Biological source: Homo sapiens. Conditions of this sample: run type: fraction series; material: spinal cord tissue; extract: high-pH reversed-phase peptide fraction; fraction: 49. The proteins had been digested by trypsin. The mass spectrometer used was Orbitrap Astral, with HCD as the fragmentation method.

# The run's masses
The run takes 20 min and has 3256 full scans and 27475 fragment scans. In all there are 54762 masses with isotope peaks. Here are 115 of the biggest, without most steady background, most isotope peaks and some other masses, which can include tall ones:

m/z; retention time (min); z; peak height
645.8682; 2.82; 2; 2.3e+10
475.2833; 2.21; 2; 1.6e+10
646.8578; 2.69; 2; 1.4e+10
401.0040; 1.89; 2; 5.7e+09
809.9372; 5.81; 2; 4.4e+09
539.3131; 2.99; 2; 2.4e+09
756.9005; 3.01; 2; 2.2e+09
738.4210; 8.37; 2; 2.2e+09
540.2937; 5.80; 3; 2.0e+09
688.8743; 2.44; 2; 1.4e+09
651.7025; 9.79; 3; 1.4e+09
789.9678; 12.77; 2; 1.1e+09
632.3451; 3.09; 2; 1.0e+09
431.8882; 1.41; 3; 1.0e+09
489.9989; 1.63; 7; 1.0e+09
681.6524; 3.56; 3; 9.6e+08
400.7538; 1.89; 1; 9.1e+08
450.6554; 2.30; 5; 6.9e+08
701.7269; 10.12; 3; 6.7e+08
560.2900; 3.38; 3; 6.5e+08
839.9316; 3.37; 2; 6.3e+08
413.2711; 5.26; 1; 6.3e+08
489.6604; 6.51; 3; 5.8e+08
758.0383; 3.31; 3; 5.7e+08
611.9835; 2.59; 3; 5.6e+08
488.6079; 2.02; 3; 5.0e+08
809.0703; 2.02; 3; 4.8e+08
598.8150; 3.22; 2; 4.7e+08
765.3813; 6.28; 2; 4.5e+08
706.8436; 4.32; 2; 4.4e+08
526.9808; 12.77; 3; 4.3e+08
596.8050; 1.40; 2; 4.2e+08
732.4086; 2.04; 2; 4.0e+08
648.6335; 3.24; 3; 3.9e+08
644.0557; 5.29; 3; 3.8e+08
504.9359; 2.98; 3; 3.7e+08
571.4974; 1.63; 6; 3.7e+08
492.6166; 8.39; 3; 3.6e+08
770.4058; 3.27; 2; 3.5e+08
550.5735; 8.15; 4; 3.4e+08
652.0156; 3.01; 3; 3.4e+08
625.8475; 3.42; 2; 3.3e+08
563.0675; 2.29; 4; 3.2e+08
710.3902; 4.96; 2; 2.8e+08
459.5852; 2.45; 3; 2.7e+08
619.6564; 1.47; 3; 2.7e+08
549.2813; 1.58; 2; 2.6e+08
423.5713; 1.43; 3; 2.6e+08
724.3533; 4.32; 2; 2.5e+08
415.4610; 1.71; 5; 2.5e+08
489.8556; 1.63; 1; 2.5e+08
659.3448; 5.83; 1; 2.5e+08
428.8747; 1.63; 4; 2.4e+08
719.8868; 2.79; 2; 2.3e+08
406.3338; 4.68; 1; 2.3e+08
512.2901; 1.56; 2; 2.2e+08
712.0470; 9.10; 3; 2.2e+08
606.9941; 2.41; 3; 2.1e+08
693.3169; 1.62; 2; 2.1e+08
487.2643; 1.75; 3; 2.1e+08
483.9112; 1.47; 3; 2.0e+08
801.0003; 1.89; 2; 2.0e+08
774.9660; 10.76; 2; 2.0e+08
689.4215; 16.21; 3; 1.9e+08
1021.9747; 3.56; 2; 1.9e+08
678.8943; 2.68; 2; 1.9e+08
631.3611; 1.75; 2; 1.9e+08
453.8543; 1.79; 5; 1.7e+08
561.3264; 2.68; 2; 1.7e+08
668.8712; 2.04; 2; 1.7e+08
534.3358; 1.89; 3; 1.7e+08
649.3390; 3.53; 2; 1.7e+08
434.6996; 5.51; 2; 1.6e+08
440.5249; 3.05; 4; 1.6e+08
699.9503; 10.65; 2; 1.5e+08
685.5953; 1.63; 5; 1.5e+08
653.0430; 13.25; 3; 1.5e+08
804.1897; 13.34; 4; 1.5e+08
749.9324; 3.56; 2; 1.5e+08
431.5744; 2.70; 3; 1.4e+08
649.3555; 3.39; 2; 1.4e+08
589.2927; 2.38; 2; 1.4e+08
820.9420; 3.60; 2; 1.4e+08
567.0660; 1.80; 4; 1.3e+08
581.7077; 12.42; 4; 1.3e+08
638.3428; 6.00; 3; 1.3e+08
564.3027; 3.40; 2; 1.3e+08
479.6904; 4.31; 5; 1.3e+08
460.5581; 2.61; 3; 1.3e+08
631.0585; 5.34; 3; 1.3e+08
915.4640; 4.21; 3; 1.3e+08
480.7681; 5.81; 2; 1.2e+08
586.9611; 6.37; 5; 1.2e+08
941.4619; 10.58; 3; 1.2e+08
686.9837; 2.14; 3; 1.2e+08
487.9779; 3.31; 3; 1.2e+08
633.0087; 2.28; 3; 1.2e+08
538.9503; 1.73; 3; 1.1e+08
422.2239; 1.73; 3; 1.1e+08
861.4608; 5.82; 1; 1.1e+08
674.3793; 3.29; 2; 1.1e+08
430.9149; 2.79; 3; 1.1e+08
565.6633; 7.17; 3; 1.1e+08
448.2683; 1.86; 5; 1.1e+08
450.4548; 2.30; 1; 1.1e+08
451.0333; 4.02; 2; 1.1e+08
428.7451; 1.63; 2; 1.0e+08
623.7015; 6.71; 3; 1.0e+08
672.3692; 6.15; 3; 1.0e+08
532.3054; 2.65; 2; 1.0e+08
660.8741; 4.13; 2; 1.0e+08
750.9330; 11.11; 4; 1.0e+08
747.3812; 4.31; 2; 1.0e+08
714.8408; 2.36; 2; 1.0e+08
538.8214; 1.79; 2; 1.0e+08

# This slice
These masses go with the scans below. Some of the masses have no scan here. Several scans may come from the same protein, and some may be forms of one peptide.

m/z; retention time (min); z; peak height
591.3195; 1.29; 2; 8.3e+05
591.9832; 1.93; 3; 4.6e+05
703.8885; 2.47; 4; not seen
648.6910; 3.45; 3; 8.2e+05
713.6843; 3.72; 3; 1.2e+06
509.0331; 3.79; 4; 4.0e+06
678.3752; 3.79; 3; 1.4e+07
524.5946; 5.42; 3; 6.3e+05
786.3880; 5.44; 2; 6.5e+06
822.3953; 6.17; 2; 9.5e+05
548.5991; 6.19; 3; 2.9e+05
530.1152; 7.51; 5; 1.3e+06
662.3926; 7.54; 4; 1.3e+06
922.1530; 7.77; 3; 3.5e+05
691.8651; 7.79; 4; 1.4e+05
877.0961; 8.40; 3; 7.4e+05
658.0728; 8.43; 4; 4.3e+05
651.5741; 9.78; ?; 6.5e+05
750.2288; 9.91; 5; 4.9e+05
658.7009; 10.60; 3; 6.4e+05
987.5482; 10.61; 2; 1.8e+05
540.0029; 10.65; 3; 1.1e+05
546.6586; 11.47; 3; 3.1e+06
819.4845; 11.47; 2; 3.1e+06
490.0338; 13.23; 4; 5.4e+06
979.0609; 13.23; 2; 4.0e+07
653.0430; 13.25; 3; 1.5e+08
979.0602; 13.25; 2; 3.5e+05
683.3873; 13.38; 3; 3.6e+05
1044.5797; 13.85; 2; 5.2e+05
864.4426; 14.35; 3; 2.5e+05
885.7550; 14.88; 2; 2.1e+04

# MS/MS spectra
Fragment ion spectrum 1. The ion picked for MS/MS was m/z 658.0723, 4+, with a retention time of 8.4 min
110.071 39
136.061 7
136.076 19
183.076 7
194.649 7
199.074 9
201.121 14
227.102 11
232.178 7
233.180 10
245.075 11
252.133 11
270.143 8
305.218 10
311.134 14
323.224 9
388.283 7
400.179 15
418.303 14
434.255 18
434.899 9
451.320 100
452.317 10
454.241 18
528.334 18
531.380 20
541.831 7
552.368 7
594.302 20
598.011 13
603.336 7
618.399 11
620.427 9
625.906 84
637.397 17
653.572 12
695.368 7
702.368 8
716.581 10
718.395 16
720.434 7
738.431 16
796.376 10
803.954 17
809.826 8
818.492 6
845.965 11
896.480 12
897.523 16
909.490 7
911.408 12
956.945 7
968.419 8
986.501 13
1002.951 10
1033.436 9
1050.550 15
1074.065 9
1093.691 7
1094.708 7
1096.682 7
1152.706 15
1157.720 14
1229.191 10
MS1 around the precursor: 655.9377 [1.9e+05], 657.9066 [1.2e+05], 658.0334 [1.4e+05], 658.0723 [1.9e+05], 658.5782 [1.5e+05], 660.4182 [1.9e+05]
Best match: [+304.2071]-EPGEYAVHIMC[+57.0215]DDEDIK[+304.2071] (secure)
Source protein: Filamin-B (FLNB, O75369)
Annotated peaks: 110.07: immonium H | 136.08: immonium Y | 434.26: b1 | 451.32: y1 | 594.30: b8 2+ | 653.57: precursor-H2O 4+ | 796.38: b11 2+ | 911.41: b13 2+ | 956.95: y13 2+ | 1033.44: b15 2+ | 1050.55: b7

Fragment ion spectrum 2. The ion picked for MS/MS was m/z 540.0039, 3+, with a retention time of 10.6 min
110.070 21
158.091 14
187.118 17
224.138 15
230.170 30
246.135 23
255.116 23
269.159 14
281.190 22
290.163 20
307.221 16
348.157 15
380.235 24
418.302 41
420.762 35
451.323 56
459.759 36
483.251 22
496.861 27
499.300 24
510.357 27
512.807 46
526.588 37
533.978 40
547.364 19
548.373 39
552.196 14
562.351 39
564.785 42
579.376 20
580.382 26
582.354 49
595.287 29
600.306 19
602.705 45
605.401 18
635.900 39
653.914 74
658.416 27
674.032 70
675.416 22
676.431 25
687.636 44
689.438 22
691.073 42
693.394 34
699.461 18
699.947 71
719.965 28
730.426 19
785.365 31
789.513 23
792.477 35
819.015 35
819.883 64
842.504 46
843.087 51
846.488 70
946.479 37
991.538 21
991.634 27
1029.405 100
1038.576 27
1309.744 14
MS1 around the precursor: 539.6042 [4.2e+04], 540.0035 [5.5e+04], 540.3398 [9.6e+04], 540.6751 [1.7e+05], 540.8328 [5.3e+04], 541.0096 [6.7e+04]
Best match: no reliable match

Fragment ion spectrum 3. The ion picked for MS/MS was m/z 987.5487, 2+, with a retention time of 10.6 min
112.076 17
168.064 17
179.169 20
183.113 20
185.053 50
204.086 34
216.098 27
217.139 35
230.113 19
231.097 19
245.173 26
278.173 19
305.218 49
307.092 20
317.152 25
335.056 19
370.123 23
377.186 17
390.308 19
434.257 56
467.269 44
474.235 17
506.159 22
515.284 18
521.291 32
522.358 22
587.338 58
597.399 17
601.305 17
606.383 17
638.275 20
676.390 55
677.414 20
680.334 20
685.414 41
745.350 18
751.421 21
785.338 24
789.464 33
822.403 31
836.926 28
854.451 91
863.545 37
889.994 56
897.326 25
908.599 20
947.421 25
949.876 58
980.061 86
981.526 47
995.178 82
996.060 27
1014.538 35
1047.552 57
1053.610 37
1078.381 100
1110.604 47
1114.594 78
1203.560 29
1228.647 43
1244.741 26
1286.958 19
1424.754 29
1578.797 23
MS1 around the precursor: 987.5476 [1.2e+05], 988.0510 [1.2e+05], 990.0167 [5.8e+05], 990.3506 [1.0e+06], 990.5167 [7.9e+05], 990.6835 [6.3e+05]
Best match: [+304.2071]-ELELEEELYAK[+304.2071] (probable)
Source protein: Piezo-type mechanosensitive ion channel component 1 (PIEZO1, Q92508)
Annotated peaks: 434.26: b1 | 522.36: y2 | 676.39: b3 | 685.41: y3 | 789.46: b4 | 1047.55: b6

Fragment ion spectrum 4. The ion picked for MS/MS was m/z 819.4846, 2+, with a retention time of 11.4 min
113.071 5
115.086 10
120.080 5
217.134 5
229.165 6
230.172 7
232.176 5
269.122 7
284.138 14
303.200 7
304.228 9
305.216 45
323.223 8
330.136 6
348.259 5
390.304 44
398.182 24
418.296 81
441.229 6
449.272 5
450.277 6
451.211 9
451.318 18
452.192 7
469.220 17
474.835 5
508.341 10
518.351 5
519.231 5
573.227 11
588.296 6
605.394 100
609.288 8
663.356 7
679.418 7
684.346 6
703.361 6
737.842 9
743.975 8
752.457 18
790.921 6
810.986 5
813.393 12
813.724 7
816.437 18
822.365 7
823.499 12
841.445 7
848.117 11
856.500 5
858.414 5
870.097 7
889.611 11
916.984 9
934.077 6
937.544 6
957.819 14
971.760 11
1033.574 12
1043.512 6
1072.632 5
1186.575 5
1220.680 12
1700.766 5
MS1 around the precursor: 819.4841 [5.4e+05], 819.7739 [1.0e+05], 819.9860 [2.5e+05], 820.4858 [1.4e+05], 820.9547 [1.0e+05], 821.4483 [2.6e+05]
Best match: [+304.2071]-LPWNAFPGK[+304.2071] (probable); or [+304.2071]-IPWNAFPGK[+304.2071] (outside chance)
Mass alone cannot separate the I and L versions.
Source protein: Myelin proteolipid protein (PLP1, P60201) (or a close relative)
Annotated peaks under the best match: 120.08: immonium F | 284.14: internal PW | 305.22: tag ion | 390.30: a1 | 398.18: internal PWN | 418.30: b1 | 451.32: y1 | 469.22: internal PWNA | 508.34: y2 | 519.23: internal WNAF | 605.39: y3 | 752.46: y4 | 810.99: precursor-NH3 2+ | 823.50: y5 | 937.54: y6 | 1033.57: b6 | 1220.68: y8

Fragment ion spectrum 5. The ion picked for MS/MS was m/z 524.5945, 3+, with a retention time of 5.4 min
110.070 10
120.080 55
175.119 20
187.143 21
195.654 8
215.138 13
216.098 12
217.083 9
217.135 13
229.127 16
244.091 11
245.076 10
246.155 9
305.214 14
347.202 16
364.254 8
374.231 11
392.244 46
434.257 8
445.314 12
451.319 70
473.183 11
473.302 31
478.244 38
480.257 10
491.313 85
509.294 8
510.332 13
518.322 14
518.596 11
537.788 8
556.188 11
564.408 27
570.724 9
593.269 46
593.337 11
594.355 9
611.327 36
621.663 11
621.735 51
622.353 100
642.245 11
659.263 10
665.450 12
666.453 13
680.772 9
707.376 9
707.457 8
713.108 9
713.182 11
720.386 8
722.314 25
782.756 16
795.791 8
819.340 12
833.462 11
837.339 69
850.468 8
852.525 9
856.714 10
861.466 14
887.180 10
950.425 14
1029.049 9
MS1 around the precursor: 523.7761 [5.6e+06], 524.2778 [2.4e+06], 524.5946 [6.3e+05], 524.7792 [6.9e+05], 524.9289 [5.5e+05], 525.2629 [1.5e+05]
Best match: [+304.2071]-SVMIDEDMTAR (secure)
Source protein: Scaffold protein ILK (ILK, Q13418)
Annotated peaks: 175.12: y1 | 217.08: internal DE-CO | 229.13: y2-NH3 | 245.08: internal DE | 246.16: y2 | 305.21: tag ion | 347.20: y3 | 364.25: a1 | 392.24: b1 | 473.18: internal IDED | 473.30: b2-H2O | 478.24: y4 | 491.31: b2 | 518.60: precursor-H2O 3+ | 593.27: y5 | 594.36: a3 | 622.35: b3 | 722.31: y6 | 837.34: y7 | 850.47: b5 | 950.43: y8

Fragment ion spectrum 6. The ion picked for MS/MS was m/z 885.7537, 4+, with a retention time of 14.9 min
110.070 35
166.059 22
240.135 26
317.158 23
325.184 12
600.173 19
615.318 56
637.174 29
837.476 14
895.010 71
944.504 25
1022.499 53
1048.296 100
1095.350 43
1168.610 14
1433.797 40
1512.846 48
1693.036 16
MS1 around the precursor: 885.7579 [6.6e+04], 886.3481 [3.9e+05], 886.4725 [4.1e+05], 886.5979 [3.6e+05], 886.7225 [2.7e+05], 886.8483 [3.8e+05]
Best match: no peptide assigned

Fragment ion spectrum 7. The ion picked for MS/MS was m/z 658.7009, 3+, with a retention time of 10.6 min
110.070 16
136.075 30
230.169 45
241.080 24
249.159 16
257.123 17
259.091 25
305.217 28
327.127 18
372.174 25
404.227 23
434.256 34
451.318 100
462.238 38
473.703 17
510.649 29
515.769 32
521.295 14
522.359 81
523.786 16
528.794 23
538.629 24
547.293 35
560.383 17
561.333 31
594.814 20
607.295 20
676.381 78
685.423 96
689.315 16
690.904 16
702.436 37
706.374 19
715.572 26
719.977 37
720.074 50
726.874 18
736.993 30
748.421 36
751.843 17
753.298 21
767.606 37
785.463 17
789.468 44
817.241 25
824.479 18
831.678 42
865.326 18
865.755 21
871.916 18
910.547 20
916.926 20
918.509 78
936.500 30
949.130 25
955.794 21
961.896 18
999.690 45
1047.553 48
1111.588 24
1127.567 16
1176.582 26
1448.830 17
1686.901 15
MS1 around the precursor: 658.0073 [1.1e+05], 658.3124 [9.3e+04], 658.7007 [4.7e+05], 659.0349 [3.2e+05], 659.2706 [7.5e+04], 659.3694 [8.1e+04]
The same neutral mass as scan 3, at another charge and at about the same time. Recurring here: that scan's b1, b3, b4, b6, y2 and y3.
Best match: [+304.2071]-ELELEEELYAK[+304.2071] (secure)
Source protein: Piezo-type mechanosensitive ion channel component 1 (PIEZO1, Q92508)
Annotated peaks: 136.08: immonium Y | 305.22: tag ion | 372.17: internal ELE | 434.26: b1 | 451.32: y1 | 522.36: y2 | 528.79: y6 2+ | 676.38: b3 | 685.42: y3 | 789.47: b4 | 918.51: b5 | 1047.55: b6 | 1176.58: b7

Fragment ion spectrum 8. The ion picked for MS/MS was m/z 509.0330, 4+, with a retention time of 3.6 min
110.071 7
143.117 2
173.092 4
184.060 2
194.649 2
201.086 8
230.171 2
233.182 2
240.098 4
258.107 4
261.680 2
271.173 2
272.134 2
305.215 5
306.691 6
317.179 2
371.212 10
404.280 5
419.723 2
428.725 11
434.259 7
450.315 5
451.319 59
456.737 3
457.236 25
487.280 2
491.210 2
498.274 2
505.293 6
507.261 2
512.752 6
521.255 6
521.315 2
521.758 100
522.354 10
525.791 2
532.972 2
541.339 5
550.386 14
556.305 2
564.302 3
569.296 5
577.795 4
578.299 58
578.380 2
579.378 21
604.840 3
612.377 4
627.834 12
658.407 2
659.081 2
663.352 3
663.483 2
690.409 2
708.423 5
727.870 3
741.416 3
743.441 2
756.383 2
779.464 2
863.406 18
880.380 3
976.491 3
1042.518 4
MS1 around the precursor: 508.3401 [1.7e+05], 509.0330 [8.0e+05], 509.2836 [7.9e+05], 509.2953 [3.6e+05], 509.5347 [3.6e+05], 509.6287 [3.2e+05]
Best match: [+304.2071]-VHAEN[+0.9840]GELVAEGAK[+304.2071] (secure)
Source protein: Dihydropyrimidinase-related protein 5 (DPYSL5, Q9BPU6)
Annotated peaks: 110.07: immonium H | 173.09: internal AE-CO | 201.09: internal AE | 240.10: internal AEG-H2O | 258.11: internal AEG | 261.68: y2 2+ | 271.17: b2 2+ | 305.22: tag ion | 306.69: b3 2+ | 371.21: b4 2+ | 404.28: b1 | 419.72: b5-H2O 2+ | 428.73: b5 2+ | 451.32: y1 | 457.24: b6 2+ | 512.75: b7-H2O 2+ | 521.76: b7 2+ | 522.35: y2 | 541.34: b2 | 569.30: b8-H2O 2+ | 578.30: b8 2+ | 579.38: y3 | 612.38: b3 | 627.83: b9 2+ | 663.35: b10 2+ | 690.41: y4-H2O | 708.42: y4 | 727.87: b11 2+ | 741.42: b4 | 756.38: b12 2+ | 779.46: y5 | 1042.52: b7

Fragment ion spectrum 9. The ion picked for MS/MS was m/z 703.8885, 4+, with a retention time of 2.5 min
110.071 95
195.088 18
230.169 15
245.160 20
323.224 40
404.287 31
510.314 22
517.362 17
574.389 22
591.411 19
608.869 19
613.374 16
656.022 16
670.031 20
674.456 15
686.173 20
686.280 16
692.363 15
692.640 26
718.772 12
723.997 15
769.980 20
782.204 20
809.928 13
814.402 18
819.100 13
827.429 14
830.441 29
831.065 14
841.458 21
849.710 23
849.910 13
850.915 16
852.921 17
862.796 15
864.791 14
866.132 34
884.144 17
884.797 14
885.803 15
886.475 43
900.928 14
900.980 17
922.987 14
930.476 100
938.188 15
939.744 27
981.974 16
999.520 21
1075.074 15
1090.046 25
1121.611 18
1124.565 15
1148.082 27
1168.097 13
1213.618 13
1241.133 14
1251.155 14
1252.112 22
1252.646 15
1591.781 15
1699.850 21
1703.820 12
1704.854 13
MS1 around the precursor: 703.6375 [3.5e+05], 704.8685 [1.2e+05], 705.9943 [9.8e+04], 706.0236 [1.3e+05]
Best match: none found

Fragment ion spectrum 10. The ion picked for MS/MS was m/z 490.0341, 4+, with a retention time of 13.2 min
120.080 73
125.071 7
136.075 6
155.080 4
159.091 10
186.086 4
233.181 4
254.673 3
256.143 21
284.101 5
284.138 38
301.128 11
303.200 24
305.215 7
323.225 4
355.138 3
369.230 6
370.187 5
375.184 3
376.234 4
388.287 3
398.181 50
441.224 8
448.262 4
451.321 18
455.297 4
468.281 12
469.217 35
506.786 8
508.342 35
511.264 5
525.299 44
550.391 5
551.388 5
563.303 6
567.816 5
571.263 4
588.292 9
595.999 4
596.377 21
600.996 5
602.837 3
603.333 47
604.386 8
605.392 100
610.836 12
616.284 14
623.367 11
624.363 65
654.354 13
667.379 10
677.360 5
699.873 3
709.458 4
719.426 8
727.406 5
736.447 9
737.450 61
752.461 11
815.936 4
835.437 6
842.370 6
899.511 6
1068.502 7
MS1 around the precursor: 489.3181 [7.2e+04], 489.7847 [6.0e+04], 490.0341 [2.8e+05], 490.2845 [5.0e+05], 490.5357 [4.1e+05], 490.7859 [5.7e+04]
Relative to scan 4, the neutral mass is about 319.15 Da heavier. Shared peaks include that scan's y1, y2, y3 and y4. Shifted by that mass: scan 4's b1 to 737.45 (b4 here).
Best match: [+304.2071]-YGVLPWNAFPGK[+304.2071] (secure)
Source protein: Myelin proteolipid protein (PLP1, P60201)
Annotated peaks: 120.08: immonium F | 136.08: immonium Y | 155.08: internal PG | 159.09: immonium W | 186.09: internal NA | 254.67: y2 2+ | 256.14: internal PW-CO | 284.14: internal PW | 301.13: internal WN | 303.20: y3 2+ | 305.22: tag ion | 398.18: internal PWN | 451.32: y1 | 468.28: b1 | 469.22: internal PWNA | 508.34: y2 | 511.26: internal LPWN | 525.30: b2 | 596.38: a3 | 605.39: y3 | 610.84: y8 2+ | 616.28: internal PWNAF | 624.36: b3 | 667.38: y9 2+ | 709.46: a4 | 737.45: b4 | 752.46: y4

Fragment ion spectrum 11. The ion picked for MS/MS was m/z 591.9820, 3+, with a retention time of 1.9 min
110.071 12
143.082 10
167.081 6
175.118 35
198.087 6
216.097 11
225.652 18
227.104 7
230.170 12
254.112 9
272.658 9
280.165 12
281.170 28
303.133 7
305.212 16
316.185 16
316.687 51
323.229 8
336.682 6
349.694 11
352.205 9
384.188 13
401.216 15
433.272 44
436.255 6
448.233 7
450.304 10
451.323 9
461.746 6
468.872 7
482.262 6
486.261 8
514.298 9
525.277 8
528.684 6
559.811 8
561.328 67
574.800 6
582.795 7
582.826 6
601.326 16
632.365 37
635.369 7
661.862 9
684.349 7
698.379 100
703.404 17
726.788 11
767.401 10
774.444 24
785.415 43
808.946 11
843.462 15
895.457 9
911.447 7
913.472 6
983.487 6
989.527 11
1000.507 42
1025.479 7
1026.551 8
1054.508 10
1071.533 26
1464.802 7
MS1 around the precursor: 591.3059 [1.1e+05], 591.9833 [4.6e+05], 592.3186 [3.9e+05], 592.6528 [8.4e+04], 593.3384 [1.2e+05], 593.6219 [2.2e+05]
Best match: [+304.2071]-QQAAASQSPSLPER (secure)
Source protein: Ankyrin-3 (ANK3, Q12955)
Annotated peaks: 143.08: internal AA | 175.12: y1 | 198.09: internal SQ-H2O | 216.10: internal SQ | 305.21: tag ion | 349.69: y6 2+ | 384.19: y3-NH3 | 401.22: y3 | 433.27: b1 | 448.23: y8-H2O 2+ | 514.30: y4 | 561.33: b2 | 601.33: y5 | 632.37: b3 | 698.38: y6 | 703.40: b4 | 767.40: y7-H2O | 774.44: b5 | 785.42: y7 | 843.46: b6-H2O | 895.46: y8-H2O | 913.47: y8 | 983.49: y9-NH3 | 989.53: b7 | 1000.51: y9 | 1054.51: y10-NH3 | 1071.53: y10

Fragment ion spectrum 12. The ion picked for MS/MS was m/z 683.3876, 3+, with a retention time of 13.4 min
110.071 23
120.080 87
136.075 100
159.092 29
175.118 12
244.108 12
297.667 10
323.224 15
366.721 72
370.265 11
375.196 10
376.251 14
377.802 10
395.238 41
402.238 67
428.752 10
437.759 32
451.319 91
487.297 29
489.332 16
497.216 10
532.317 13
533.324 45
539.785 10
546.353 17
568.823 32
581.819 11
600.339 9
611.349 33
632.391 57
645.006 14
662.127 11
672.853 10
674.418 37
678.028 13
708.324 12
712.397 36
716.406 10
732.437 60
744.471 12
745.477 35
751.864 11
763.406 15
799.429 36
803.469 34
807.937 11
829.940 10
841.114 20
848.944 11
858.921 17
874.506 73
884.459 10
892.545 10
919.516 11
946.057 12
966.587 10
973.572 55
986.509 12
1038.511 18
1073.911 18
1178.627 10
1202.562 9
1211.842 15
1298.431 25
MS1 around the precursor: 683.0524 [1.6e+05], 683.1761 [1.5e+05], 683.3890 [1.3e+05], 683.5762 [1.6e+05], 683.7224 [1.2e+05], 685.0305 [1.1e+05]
Best match: [+304.2071]-ALGWAAVYLSTC[+57.0215]K[+304.2071] (secure)
Source protein: Tapasin (TAPBP, O15533)
Annotated peaks: 136.08: immonium Y | 159.09: immonium W | 297.67: y2-NH3 2+ | 376.25: b1 | 451.32: y1 | 489.33: b2 | 546.35: b3 | 611.35: y2 | 712.40: y3 | 732.44: b4 | 799.43: y4 | 803.47: b5 | 874.51: b6 | 973.57: b7

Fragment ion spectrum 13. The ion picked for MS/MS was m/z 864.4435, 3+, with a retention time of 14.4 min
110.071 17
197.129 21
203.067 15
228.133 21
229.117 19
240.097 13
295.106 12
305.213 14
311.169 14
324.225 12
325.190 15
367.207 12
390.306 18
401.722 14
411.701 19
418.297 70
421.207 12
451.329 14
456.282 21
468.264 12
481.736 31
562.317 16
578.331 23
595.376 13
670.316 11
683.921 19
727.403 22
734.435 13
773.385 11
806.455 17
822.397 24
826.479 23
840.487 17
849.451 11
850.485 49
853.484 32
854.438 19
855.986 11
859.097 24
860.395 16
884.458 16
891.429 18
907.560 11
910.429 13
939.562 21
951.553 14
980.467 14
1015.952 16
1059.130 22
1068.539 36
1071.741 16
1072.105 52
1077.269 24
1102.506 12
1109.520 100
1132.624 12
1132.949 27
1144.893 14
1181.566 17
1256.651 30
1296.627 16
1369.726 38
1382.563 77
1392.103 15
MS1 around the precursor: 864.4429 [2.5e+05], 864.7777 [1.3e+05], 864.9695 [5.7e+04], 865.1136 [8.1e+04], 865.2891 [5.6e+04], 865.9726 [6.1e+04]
Best match: [+304.2071]-IC[+57.0215]EDSAEILDSDVLDRPLNI (secure)
Source protein: Transportin-1 (TNPO1, Q92973)
Annotated peaks: 228.13: y2-H2O | 229.12: y2-NH3 | 305.21: tag ion | 325.19: internal PLN | 390.31: a1 | 418.30: b1 | 456.28: y4 | 562.32: y10-H2O 2+ | 578.33: b2 | 727.40: y6 | 822.40: b4 | 840.49: y7 | 891.43: b5-H2O | 939.56: y8 | 980.47: b6 | 1068.54: b16 2+ | 1109.52: b7 | 1256.65: y11 | 1369.73: y12

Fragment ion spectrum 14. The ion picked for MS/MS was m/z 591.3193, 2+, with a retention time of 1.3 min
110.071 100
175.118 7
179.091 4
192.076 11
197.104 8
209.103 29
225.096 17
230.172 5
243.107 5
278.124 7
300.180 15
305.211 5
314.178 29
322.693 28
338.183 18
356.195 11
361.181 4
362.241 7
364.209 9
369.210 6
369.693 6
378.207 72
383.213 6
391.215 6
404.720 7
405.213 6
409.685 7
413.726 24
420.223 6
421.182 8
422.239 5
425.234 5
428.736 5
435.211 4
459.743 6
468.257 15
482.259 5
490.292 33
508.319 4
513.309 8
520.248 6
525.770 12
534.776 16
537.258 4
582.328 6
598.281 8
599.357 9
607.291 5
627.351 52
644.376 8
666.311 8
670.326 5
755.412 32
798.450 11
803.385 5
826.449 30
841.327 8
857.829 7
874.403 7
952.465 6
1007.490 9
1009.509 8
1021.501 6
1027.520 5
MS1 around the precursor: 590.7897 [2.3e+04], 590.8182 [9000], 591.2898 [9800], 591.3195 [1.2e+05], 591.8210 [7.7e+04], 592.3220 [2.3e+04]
Best match: [+304.2071]-GQHQAHSL (secure)
Source protein: Myelin proteolipid protein (PLP1, P60201)
Annotated peaks: 110.07: immonium H | 197.10: internal HS-CO | 209.10: internal AH | 225.10: internal HS | 305.21: tag ion | 338.18: y3-H2O | 356.20: y3 | 362.24: b1 | 369.21: b4-H2O 2+ | 369.69: b4-NH3 2+ | 378.21: b4 2+ | 404.72: b5-H2O 2+ | 405.21: b5-NH3 2+ | 413.73: b5 2+ | 482.26: b6 2+ | 490.29: b2 | 525.77: b7 2+ | 599.36: a3 | 627.35: b3 | 755.41: b4 | 798.45: a5 | 803.39: y7-NH3 | 826.45: b5

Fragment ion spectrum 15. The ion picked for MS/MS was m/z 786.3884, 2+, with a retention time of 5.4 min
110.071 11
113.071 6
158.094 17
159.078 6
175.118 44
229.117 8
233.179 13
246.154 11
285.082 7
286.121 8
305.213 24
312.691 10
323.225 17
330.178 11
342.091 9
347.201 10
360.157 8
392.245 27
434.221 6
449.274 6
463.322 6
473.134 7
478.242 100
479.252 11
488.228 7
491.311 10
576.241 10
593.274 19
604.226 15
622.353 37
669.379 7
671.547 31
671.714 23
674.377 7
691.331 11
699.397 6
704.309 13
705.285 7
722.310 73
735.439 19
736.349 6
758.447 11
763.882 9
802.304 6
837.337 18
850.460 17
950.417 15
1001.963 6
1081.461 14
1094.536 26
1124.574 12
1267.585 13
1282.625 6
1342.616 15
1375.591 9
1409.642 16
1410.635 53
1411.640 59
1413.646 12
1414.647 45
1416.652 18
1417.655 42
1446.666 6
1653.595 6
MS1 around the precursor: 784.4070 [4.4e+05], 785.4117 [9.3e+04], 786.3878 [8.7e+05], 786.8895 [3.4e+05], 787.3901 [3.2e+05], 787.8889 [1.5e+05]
Same neutral mass as scan 5, in a different charge state and at about the same time. Shared peaks include scan 5's y1, y2, y3, y4, y5, y6, y7 and y8.
Best match: [+304.2071]-SVMIDEDMTAR (secure)
Source protein: Scaffold protein ILK (ILK, Q13418)
Annotated peaks: 158.09: y1-NH3 | 175.12: y1 | 229.12: internal ID | 246.15: y2 | 305.21: tag ion | 330.18: y3-NH3 | 347.20: y3 | 360.16: internal MID | 392.25: b1 | 463.32: a2 | 478.24: y4 | 491.31: b2 | 576.24: y5-NH3 | 593.27: y5 | 622.35: b3 | 704.31: y6-H2O | 705.29: y6-NH3 | 722.31: y6 | 735.44: b4 | 837.34: y7 | 850.46: b5 | 950.42: y8 | 1081.46: y9 | 1094.54: b7

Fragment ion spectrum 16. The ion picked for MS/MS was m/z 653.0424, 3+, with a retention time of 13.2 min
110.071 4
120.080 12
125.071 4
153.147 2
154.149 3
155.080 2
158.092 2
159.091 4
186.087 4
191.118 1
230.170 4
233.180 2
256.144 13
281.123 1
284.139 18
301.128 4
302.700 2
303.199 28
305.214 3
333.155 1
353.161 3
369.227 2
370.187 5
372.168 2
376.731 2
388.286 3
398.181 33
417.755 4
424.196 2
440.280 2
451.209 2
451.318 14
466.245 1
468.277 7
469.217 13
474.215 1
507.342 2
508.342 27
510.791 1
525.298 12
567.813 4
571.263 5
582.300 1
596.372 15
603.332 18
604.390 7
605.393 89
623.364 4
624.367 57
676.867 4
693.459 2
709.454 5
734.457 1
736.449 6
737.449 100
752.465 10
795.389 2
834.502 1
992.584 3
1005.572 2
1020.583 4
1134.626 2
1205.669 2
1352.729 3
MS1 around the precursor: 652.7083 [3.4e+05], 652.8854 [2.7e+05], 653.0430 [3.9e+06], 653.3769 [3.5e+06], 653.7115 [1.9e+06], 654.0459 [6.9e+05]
The same neutral mass as scan 10, at another charge and at about the same time. Recurring here: scan 10's b2, b3, b4, y1, y2, y3, y3 2+ and y4.
Best match: [+304.2071]-YGVLPWNAFPGK[+304.2071] (secure)
Source protein: Myelin proteolipid protein (PLP1, P60201)
Annotated peaks: 120.08: immonium F | 155.08: internal PG | 158.09: internal NA-CO | 159.09: immonium W | 186.09: internal NA | 256.14: internal PW-CO | 284.14: internal PW | 301.13: internal WN | 303.20: y3 2+ | 305.21: tag ion | 333.16: internal NAF | 372.17: internal WNA | 376.73: y4 2+ | 398.18: internal PWN | 440.28: a1 | 451.32: y1 | 468.28: b1 | 469.22: internal PWNA | 508.34: y2 | 525.30: b2 | 596.37: a3 | 605.39: y3 | 624.37: b3 | 709.45: a4 | 737.45: b4 | 752.47: y4 | 834.50: b5 | 992.58: a6 | 1020.58: b6 | 1134.63: b7 | 1205.67: b8 | 1352.73: b9

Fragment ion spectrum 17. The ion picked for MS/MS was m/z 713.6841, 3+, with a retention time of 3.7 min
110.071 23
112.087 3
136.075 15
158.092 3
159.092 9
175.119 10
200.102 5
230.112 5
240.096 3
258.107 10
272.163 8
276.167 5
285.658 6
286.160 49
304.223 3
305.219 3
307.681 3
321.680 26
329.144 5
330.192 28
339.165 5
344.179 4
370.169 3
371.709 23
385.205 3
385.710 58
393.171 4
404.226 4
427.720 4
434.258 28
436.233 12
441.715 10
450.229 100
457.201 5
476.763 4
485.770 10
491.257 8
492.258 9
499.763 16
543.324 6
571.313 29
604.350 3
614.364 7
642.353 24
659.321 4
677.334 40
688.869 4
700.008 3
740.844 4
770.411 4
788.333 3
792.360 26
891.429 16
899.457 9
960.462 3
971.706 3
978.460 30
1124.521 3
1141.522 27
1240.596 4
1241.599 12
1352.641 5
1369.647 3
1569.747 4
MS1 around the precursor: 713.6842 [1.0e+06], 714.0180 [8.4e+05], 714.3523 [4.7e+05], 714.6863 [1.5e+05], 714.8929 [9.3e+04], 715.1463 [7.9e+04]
Best match: [+304.2071]-EHAQEVYSVDWSQTR (secure)
Source protein: Peroxisomal targeting signal 2 receptor (PEX7, O00628)
Annotated peaks: 110.07: immonium H | 112.09: immonium R-NH3 | 136.08: immonium Y | 158.09: y1-NH3 | 159.09: immonium W | 175.12: y1 | 200.10: internal AQ | 230.11: internal QT | 240.10: internal QE-H2O | 258.11: internal QE | 276.17: y2 | 286.16: b2 2+ | 321.68: b3 2+ | 329.14: internal AQE | 385.71: b4 2+ | 404.23: y3 | 434.26: b1 | 441.72: b5-NH3 2+ | 450.23: b5 2+ | 491.26: y4 | 499.76: b6 2+ | 543.32: a2 | 571.31: b2 | 614.36: a3 | 642.35: b3 | 659.32: y5-H2O | 677.33: y5 | 740.84: y12-NH3 2+ | 770.41: b4 | 792.36: y6 | 891.43: y7 | 899.46: b5 | 960.46: y8-H2O | 978.46: y8 | 1141.52: y9 | 1240.60: y10 | 1369.65: y11

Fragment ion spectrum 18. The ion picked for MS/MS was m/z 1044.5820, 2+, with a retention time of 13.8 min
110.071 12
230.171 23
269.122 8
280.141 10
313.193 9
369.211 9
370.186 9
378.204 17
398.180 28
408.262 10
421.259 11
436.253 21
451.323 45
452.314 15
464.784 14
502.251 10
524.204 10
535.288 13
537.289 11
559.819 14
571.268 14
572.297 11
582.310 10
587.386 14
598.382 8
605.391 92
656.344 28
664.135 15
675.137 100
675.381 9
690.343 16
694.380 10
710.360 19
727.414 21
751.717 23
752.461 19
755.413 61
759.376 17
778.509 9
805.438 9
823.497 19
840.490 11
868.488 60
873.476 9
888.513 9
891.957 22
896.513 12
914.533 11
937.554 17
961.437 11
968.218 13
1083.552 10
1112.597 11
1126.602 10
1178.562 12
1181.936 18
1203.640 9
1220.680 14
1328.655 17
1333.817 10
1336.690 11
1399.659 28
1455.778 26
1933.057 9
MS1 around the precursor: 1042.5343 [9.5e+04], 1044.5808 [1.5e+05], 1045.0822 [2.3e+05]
Relative to scan 10, the neutral mass is about 131.04 Da heavier. Recurring here: that scan's y1, y3 and y4. Moved by the same mass: that scan's b2 to 656.34 (b3 here), b3 to 755.41 (b4 here), b4 to 868.49 (b5 here).
Best match: [+304.2071]-MYGVLPWNAFPGK[+304.2071] (secure)
Source protein: Myelin proteolipid protein (PLP1, P60201)
Annotated peaks: 398.18: internal PWN | 408.26: a1 | 436.25: b1 | 451.32: y1 | 587.39: y3-H2O | 605.39: y3 | 656.34: b3 | 727.41: a4 | 752.46: y4 | 755.41: b4 | 823.50: y5 | 840.49: a5 | 868.49: b5 | 937.55: y6 | 1203.64: y8-NH3 | 1220.68: y8 | 1336.69: b9

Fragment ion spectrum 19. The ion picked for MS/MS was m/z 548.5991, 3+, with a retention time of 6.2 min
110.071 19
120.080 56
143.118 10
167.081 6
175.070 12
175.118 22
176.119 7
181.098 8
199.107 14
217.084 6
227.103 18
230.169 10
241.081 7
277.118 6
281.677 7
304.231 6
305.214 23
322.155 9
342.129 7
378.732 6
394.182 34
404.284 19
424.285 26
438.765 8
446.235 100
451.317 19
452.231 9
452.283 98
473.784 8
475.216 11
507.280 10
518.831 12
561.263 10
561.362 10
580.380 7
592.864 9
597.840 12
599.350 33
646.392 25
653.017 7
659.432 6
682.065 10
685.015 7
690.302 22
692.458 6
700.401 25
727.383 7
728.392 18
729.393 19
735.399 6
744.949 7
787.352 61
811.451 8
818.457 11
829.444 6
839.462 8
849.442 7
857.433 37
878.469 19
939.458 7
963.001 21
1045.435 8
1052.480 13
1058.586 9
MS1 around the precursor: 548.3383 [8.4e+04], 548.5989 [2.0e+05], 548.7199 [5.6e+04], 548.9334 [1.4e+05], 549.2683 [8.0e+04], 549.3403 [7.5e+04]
Best match: [+304.2071]-FFEEPEDPSSR (secure)
Source protein: Serine/threonine-protein phosphatase 2A 55 kDa regulatory subunit B delta isoform (PPP2R2D, Q66LE6)
Annotated peaks: 120.08: immonium F | 175.07: internal SS | 175.12: y1 | 176.12: y1 M+1 | 199.11: internal EP-CO | 227.10: internal EP | 277.12: internal FE | 305.21: tag ion | 342.13: internal PED | 394.18: y7 2+ | 424.29: a1 | 446.24: y4 | 452.28: b1 | 561.26: y5 | 599.35: b2 | 690.30: y6 | 700.40: a3 | 728.39: b3 | 787.35: y7 | 829.44: a4 | 857.43: b4 | 1045.44: y9

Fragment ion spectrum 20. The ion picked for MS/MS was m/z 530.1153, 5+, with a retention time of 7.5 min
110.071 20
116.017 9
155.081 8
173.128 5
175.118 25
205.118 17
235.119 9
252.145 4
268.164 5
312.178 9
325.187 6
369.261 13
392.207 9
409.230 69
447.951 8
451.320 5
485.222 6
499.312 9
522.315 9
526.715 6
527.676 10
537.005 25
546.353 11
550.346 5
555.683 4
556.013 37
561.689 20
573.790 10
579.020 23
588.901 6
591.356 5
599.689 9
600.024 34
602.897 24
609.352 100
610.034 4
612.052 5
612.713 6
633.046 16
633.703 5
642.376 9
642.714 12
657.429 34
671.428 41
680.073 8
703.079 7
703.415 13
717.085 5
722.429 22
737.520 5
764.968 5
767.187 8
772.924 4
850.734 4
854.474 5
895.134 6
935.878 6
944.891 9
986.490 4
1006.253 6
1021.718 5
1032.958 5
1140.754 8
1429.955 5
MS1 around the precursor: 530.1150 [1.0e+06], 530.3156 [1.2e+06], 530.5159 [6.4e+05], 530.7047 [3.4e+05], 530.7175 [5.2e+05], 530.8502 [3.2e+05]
Best match: [+304.2071]-K[+304.2071]PIGSLHPGLGC[+57.0215]VLSLPHR (secure)
Source protein: IQ motif and SEC7 domain-containing protein 1 (IQSEC1, Q6DN90)
Annotated peaks: 110.07: immonium H | 155.08: internal PG | 175.12: y1 | 205.12: y3 2+ | 235.12: internal HP | 268.16: internal PIG | 312.18: y2 | 325.19: internal PGLG | 369.26: b1 2+ | 392.21: y3-NH3 | 409.23: y3 | 447.95: b7 3+ | 499.31: b9 3+ | 522.32: y4 | 526.72: precursor-NH3 5+ | 537.01: b10 3+ | 546.35: b5 2+ | 556.01: b11 3+ | 602.90: b6 2+ | 609.35: y5 | 642.38: b13 3+ | 642.71: b13 3+ M+1 | 671.43: b7 2+ | 680.07: b14 3+ | 722.43: y6 | 737.52: b1

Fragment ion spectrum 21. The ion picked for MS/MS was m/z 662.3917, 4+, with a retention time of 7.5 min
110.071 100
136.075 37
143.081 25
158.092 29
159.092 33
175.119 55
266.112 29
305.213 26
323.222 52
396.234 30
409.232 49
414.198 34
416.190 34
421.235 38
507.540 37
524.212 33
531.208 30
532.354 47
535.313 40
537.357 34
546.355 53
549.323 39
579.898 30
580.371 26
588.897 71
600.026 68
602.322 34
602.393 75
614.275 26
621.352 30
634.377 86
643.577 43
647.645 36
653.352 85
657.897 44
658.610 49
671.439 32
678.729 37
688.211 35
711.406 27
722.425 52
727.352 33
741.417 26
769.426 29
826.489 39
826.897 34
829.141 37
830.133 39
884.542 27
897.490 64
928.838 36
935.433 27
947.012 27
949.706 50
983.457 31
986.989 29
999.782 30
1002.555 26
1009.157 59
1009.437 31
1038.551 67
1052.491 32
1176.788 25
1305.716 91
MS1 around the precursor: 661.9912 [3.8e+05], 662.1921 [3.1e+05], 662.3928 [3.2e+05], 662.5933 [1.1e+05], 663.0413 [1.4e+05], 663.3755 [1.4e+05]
Same neutral mass as scan 20, at another charge and at about the same time. Recurring here: that scan's b5 2+, b7 2+, y1, y3 and y6.
Best match: [+304.2071]-K[+304.2071]PIGSLHPGLGC[+57.0215]VLSLPHR (probable)
Source protein: IQ motif and SEC7 domain-containing protein 1 (IQSEC1, Q6DN90)
Annotated peaks: 110.07: immonium H | 158.09: y1-NH3 | 175.12: y1 | 305.21: tag ion | 409.23: y3 | 537.36: b5-H2O 2+ | 546.36: b5 2+ | 653.35: y12 2+ | 657.90: precursor-H2O 4+ | 671.44: b7 2+ | 722.43: y6 | 769.43: y14-H2O 2+ | 947.01: y18-NH3 2+ | 1038.55: y9 | 1305.72: y12

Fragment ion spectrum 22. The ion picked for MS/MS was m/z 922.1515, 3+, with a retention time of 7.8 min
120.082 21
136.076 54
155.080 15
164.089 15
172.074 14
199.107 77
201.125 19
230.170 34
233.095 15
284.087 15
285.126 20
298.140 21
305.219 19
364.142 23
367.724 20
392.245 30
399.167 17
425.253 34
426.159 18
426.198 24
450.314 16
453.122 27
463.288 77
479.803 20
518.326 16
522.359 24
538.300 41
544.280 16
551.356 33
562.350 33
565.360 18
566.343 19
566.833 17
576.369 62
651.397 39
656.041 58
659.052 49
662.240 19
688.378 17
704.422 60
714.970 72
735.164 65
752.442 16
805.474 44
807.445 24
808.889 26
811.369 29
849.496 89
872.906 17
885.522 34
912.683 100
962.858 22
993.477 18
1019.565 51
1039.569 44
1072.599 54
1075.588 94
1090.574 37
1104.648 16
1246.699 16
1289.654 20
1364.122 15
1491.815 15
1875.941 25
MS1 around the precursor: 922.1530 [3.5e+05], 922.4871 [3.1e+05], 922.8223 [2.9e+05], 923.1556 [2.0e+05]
Best match: [+304.2071]-SALQTVDLNEGDAAPEPTEAK[+304.2071] (secure)
Source protein: Breast carcinoma-amplified sequence 1 (BCAS1, O75363)
Annotated peaks: 298.14: internal APE | 367.72: y4-H2O 2+ | 392.25: b1 | 425.25: y5 2+ | 463.29: b2 | 522.36: y2 | 538.30: y7 2+ | 576.37: b3 | 651.40: y3 | 704.42: b4 | 752.44: y4 | 805.47: b5 | 849.50: y5 | 1019.57: b7 | 1075.59: y7 | 1246.70: b9

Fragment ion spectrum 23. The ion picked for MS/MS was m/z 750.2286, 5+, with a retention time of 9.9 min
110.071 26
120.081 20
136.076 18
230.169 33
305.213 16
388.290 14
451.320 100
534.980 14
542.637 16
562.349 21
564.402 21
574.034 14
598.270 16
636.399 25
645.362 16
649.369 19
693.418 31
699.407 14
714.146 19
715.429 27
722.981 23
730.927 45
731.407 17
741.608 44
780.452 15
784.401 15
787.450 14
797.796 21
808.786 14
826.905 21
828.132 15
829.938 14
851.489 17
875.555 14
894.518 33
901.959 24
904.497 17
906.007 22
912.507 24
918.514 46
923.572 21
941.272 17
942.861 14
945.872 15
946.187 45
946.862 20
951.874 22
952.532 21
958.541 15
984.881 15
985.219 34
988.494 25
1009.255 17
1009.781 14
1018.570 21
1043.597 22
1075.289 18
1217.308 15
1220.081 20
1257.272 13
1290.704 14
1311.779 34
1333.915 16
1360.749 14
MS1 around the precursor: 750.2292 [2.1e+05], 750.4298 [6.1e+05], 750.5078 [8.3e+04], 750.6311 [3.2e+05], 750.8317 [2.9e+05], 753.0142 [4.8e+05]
Best match: [+304.2071]-QIFGDYK[+304.2071]TTIC[+57.0215]GK[+304.2071]GLSATVTGGQK[+304.2071] (probable)
Source protein: Myelin proteolipid protein (PLP1, P60201)
Annotated peaks: 120.08: immonium F | 136.08: immonium Y | 305.21: tag ion | 451.32: y1 | 562.35: y2-NH3 | 636.40: y3 | 693.42: b3 | 730.93: b7 2+ | 828.13: b14 3+ | 918.51: b17 3+ | 985.22: b19 3+

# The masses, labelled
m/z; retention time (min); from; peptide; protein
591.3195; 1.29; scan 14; [+304.2071]-GQHQAHSL; PLP1
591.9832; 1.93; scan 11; [+304.2071]-QQAAASQSPSLPER; ANK3
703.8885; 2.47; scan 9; unassigned; -
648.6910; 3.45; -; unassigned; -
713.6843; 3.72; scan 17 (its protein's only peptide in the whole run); [+304.2071]-EHAQEVYSVDWSQTR; PEX7 (rests on one peptide)
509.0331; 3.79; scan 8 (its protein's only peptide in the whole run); [+304.2071]-VHAEN[+0.9840]GELVAEGAK[+304.2071]; DPYSL5 (rests on one peptide)
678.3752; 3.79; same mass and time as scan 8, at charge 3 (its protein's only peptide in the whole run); [+304.2071]-VHAEN[+0.9840]GELVAEGAK[+304.2071]; DPYSL5 (rests on one peptide)
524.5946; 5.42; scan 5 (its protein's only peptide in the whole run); [+304.2071]-SVMIDEDMTAR; ILK (rests on one peptide)
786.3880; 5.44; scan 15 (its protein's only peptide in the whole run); [+304.2071]-SVMIDEDMTAR; ILK (rests on one peptide)
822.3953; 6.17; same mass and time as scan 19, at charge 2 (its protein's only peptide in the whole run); [+304.2071]-FFEEPEDPSSR; PPP2R2D (rests on one peptide)
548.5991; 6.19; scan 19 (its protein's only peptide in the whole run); [+304.2071]-FFEEPEDPSSR; PPP2R2D (rests on one peptide)
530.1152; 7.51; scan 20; [+304.2071]-K[+304.2071]PIGSLHPGLGC[+57.0215]VLSLPHR; IQSEC1
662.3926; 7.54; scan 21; [+304.2071]-K[+304.2071]PIGSLHPGLGC[+57.0215]VLSLPHR; IQSEC1
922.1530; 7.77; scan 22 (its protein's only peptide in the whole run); [+304.2071]-SALQTVDLNEGDAAPEPTEAK[+304.2071]; BCAS1 (rests on one peptide)
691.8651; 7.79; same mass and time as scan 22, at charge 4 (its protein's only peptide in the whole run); [+304.2071]-SALQTVDLNEGDAAPEPTEAK[+304.2071]; BCAS1 (rests on one peptide)
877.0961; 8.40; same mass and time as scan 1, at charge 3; [+304.2071]-EPGEYAVHIMC[+57.0215]DDEDIK[+304.2071]; FLNB
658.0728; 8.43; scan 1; [+304.2071]-EPGEYAVHIMC[+57.0215]DDEDIK[+304.2071]; FLNB
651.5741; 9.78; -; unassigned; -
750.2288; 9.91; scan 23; [+304.2071]-QIFGDYK[+304.2071]TTIC[+57.0215]GK[+304.2071]GLSATVTGGQK[+304.2071]; PLP1
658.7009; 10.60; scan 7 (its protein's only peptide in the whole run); [+304.2071]-ELELEEELYAK[+304.2071]; PIEZO1 (rests on one peptide)
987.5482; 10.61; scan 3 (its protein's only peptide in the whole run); [+304.2071]-ELELEEELYAK[+304.2071]; PIEZO1 (rests on one peptide)
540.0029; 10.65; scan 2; unassigned; -
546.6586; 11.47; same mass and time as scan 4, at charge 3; [+304.2071]-LPWNAFPGK[+304.2071]; PLP1 (or a close relative)
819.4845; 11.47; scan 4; [+304.2071]-LPWNAFPGK[+304.2071]; PLP1 (or a close relative)
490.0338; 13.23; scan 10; [+304.2071]-YGVLPWNAFPGK[+304.2071]; PLP1
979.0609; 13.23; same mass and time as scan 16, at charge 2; [+304.2071]-YGVLPWNAFPGK[+304.2071]; PLP1
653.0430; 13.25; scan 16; [+304.2071]-YGVLPWNAFPGK[+304.2071]; PLP1
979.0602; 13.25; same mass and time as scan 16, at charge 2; [+304.2071]-YGVLPWNAFPGK[+304.2071]; PLP1
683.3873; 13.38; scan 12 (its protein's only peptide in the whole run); [+304.2071]-ALGWAAVYLSTC[+57.0215]K[+304.2071]; TAPBP (rests on one peptide)
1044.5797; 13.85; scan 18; [+304.2071]-MYGVLPWNAFPGK[+304.2071]; PLP1
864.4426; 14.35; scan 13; [+304.2071]-IC[+57.0215]EDSAEILDSDVLDRPLNI; TNPO1
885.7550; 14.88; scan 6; unassigned; -

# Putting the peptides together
- Scans 4, 10, 14, 16, 18 and 23: 5 peptides of Myelin proteolipid protein (PLP1, P60201). These scans cover residues 99-122, 128-135 and 206-218 of its 277 residues. 1 of the peptides could also come from a close relative.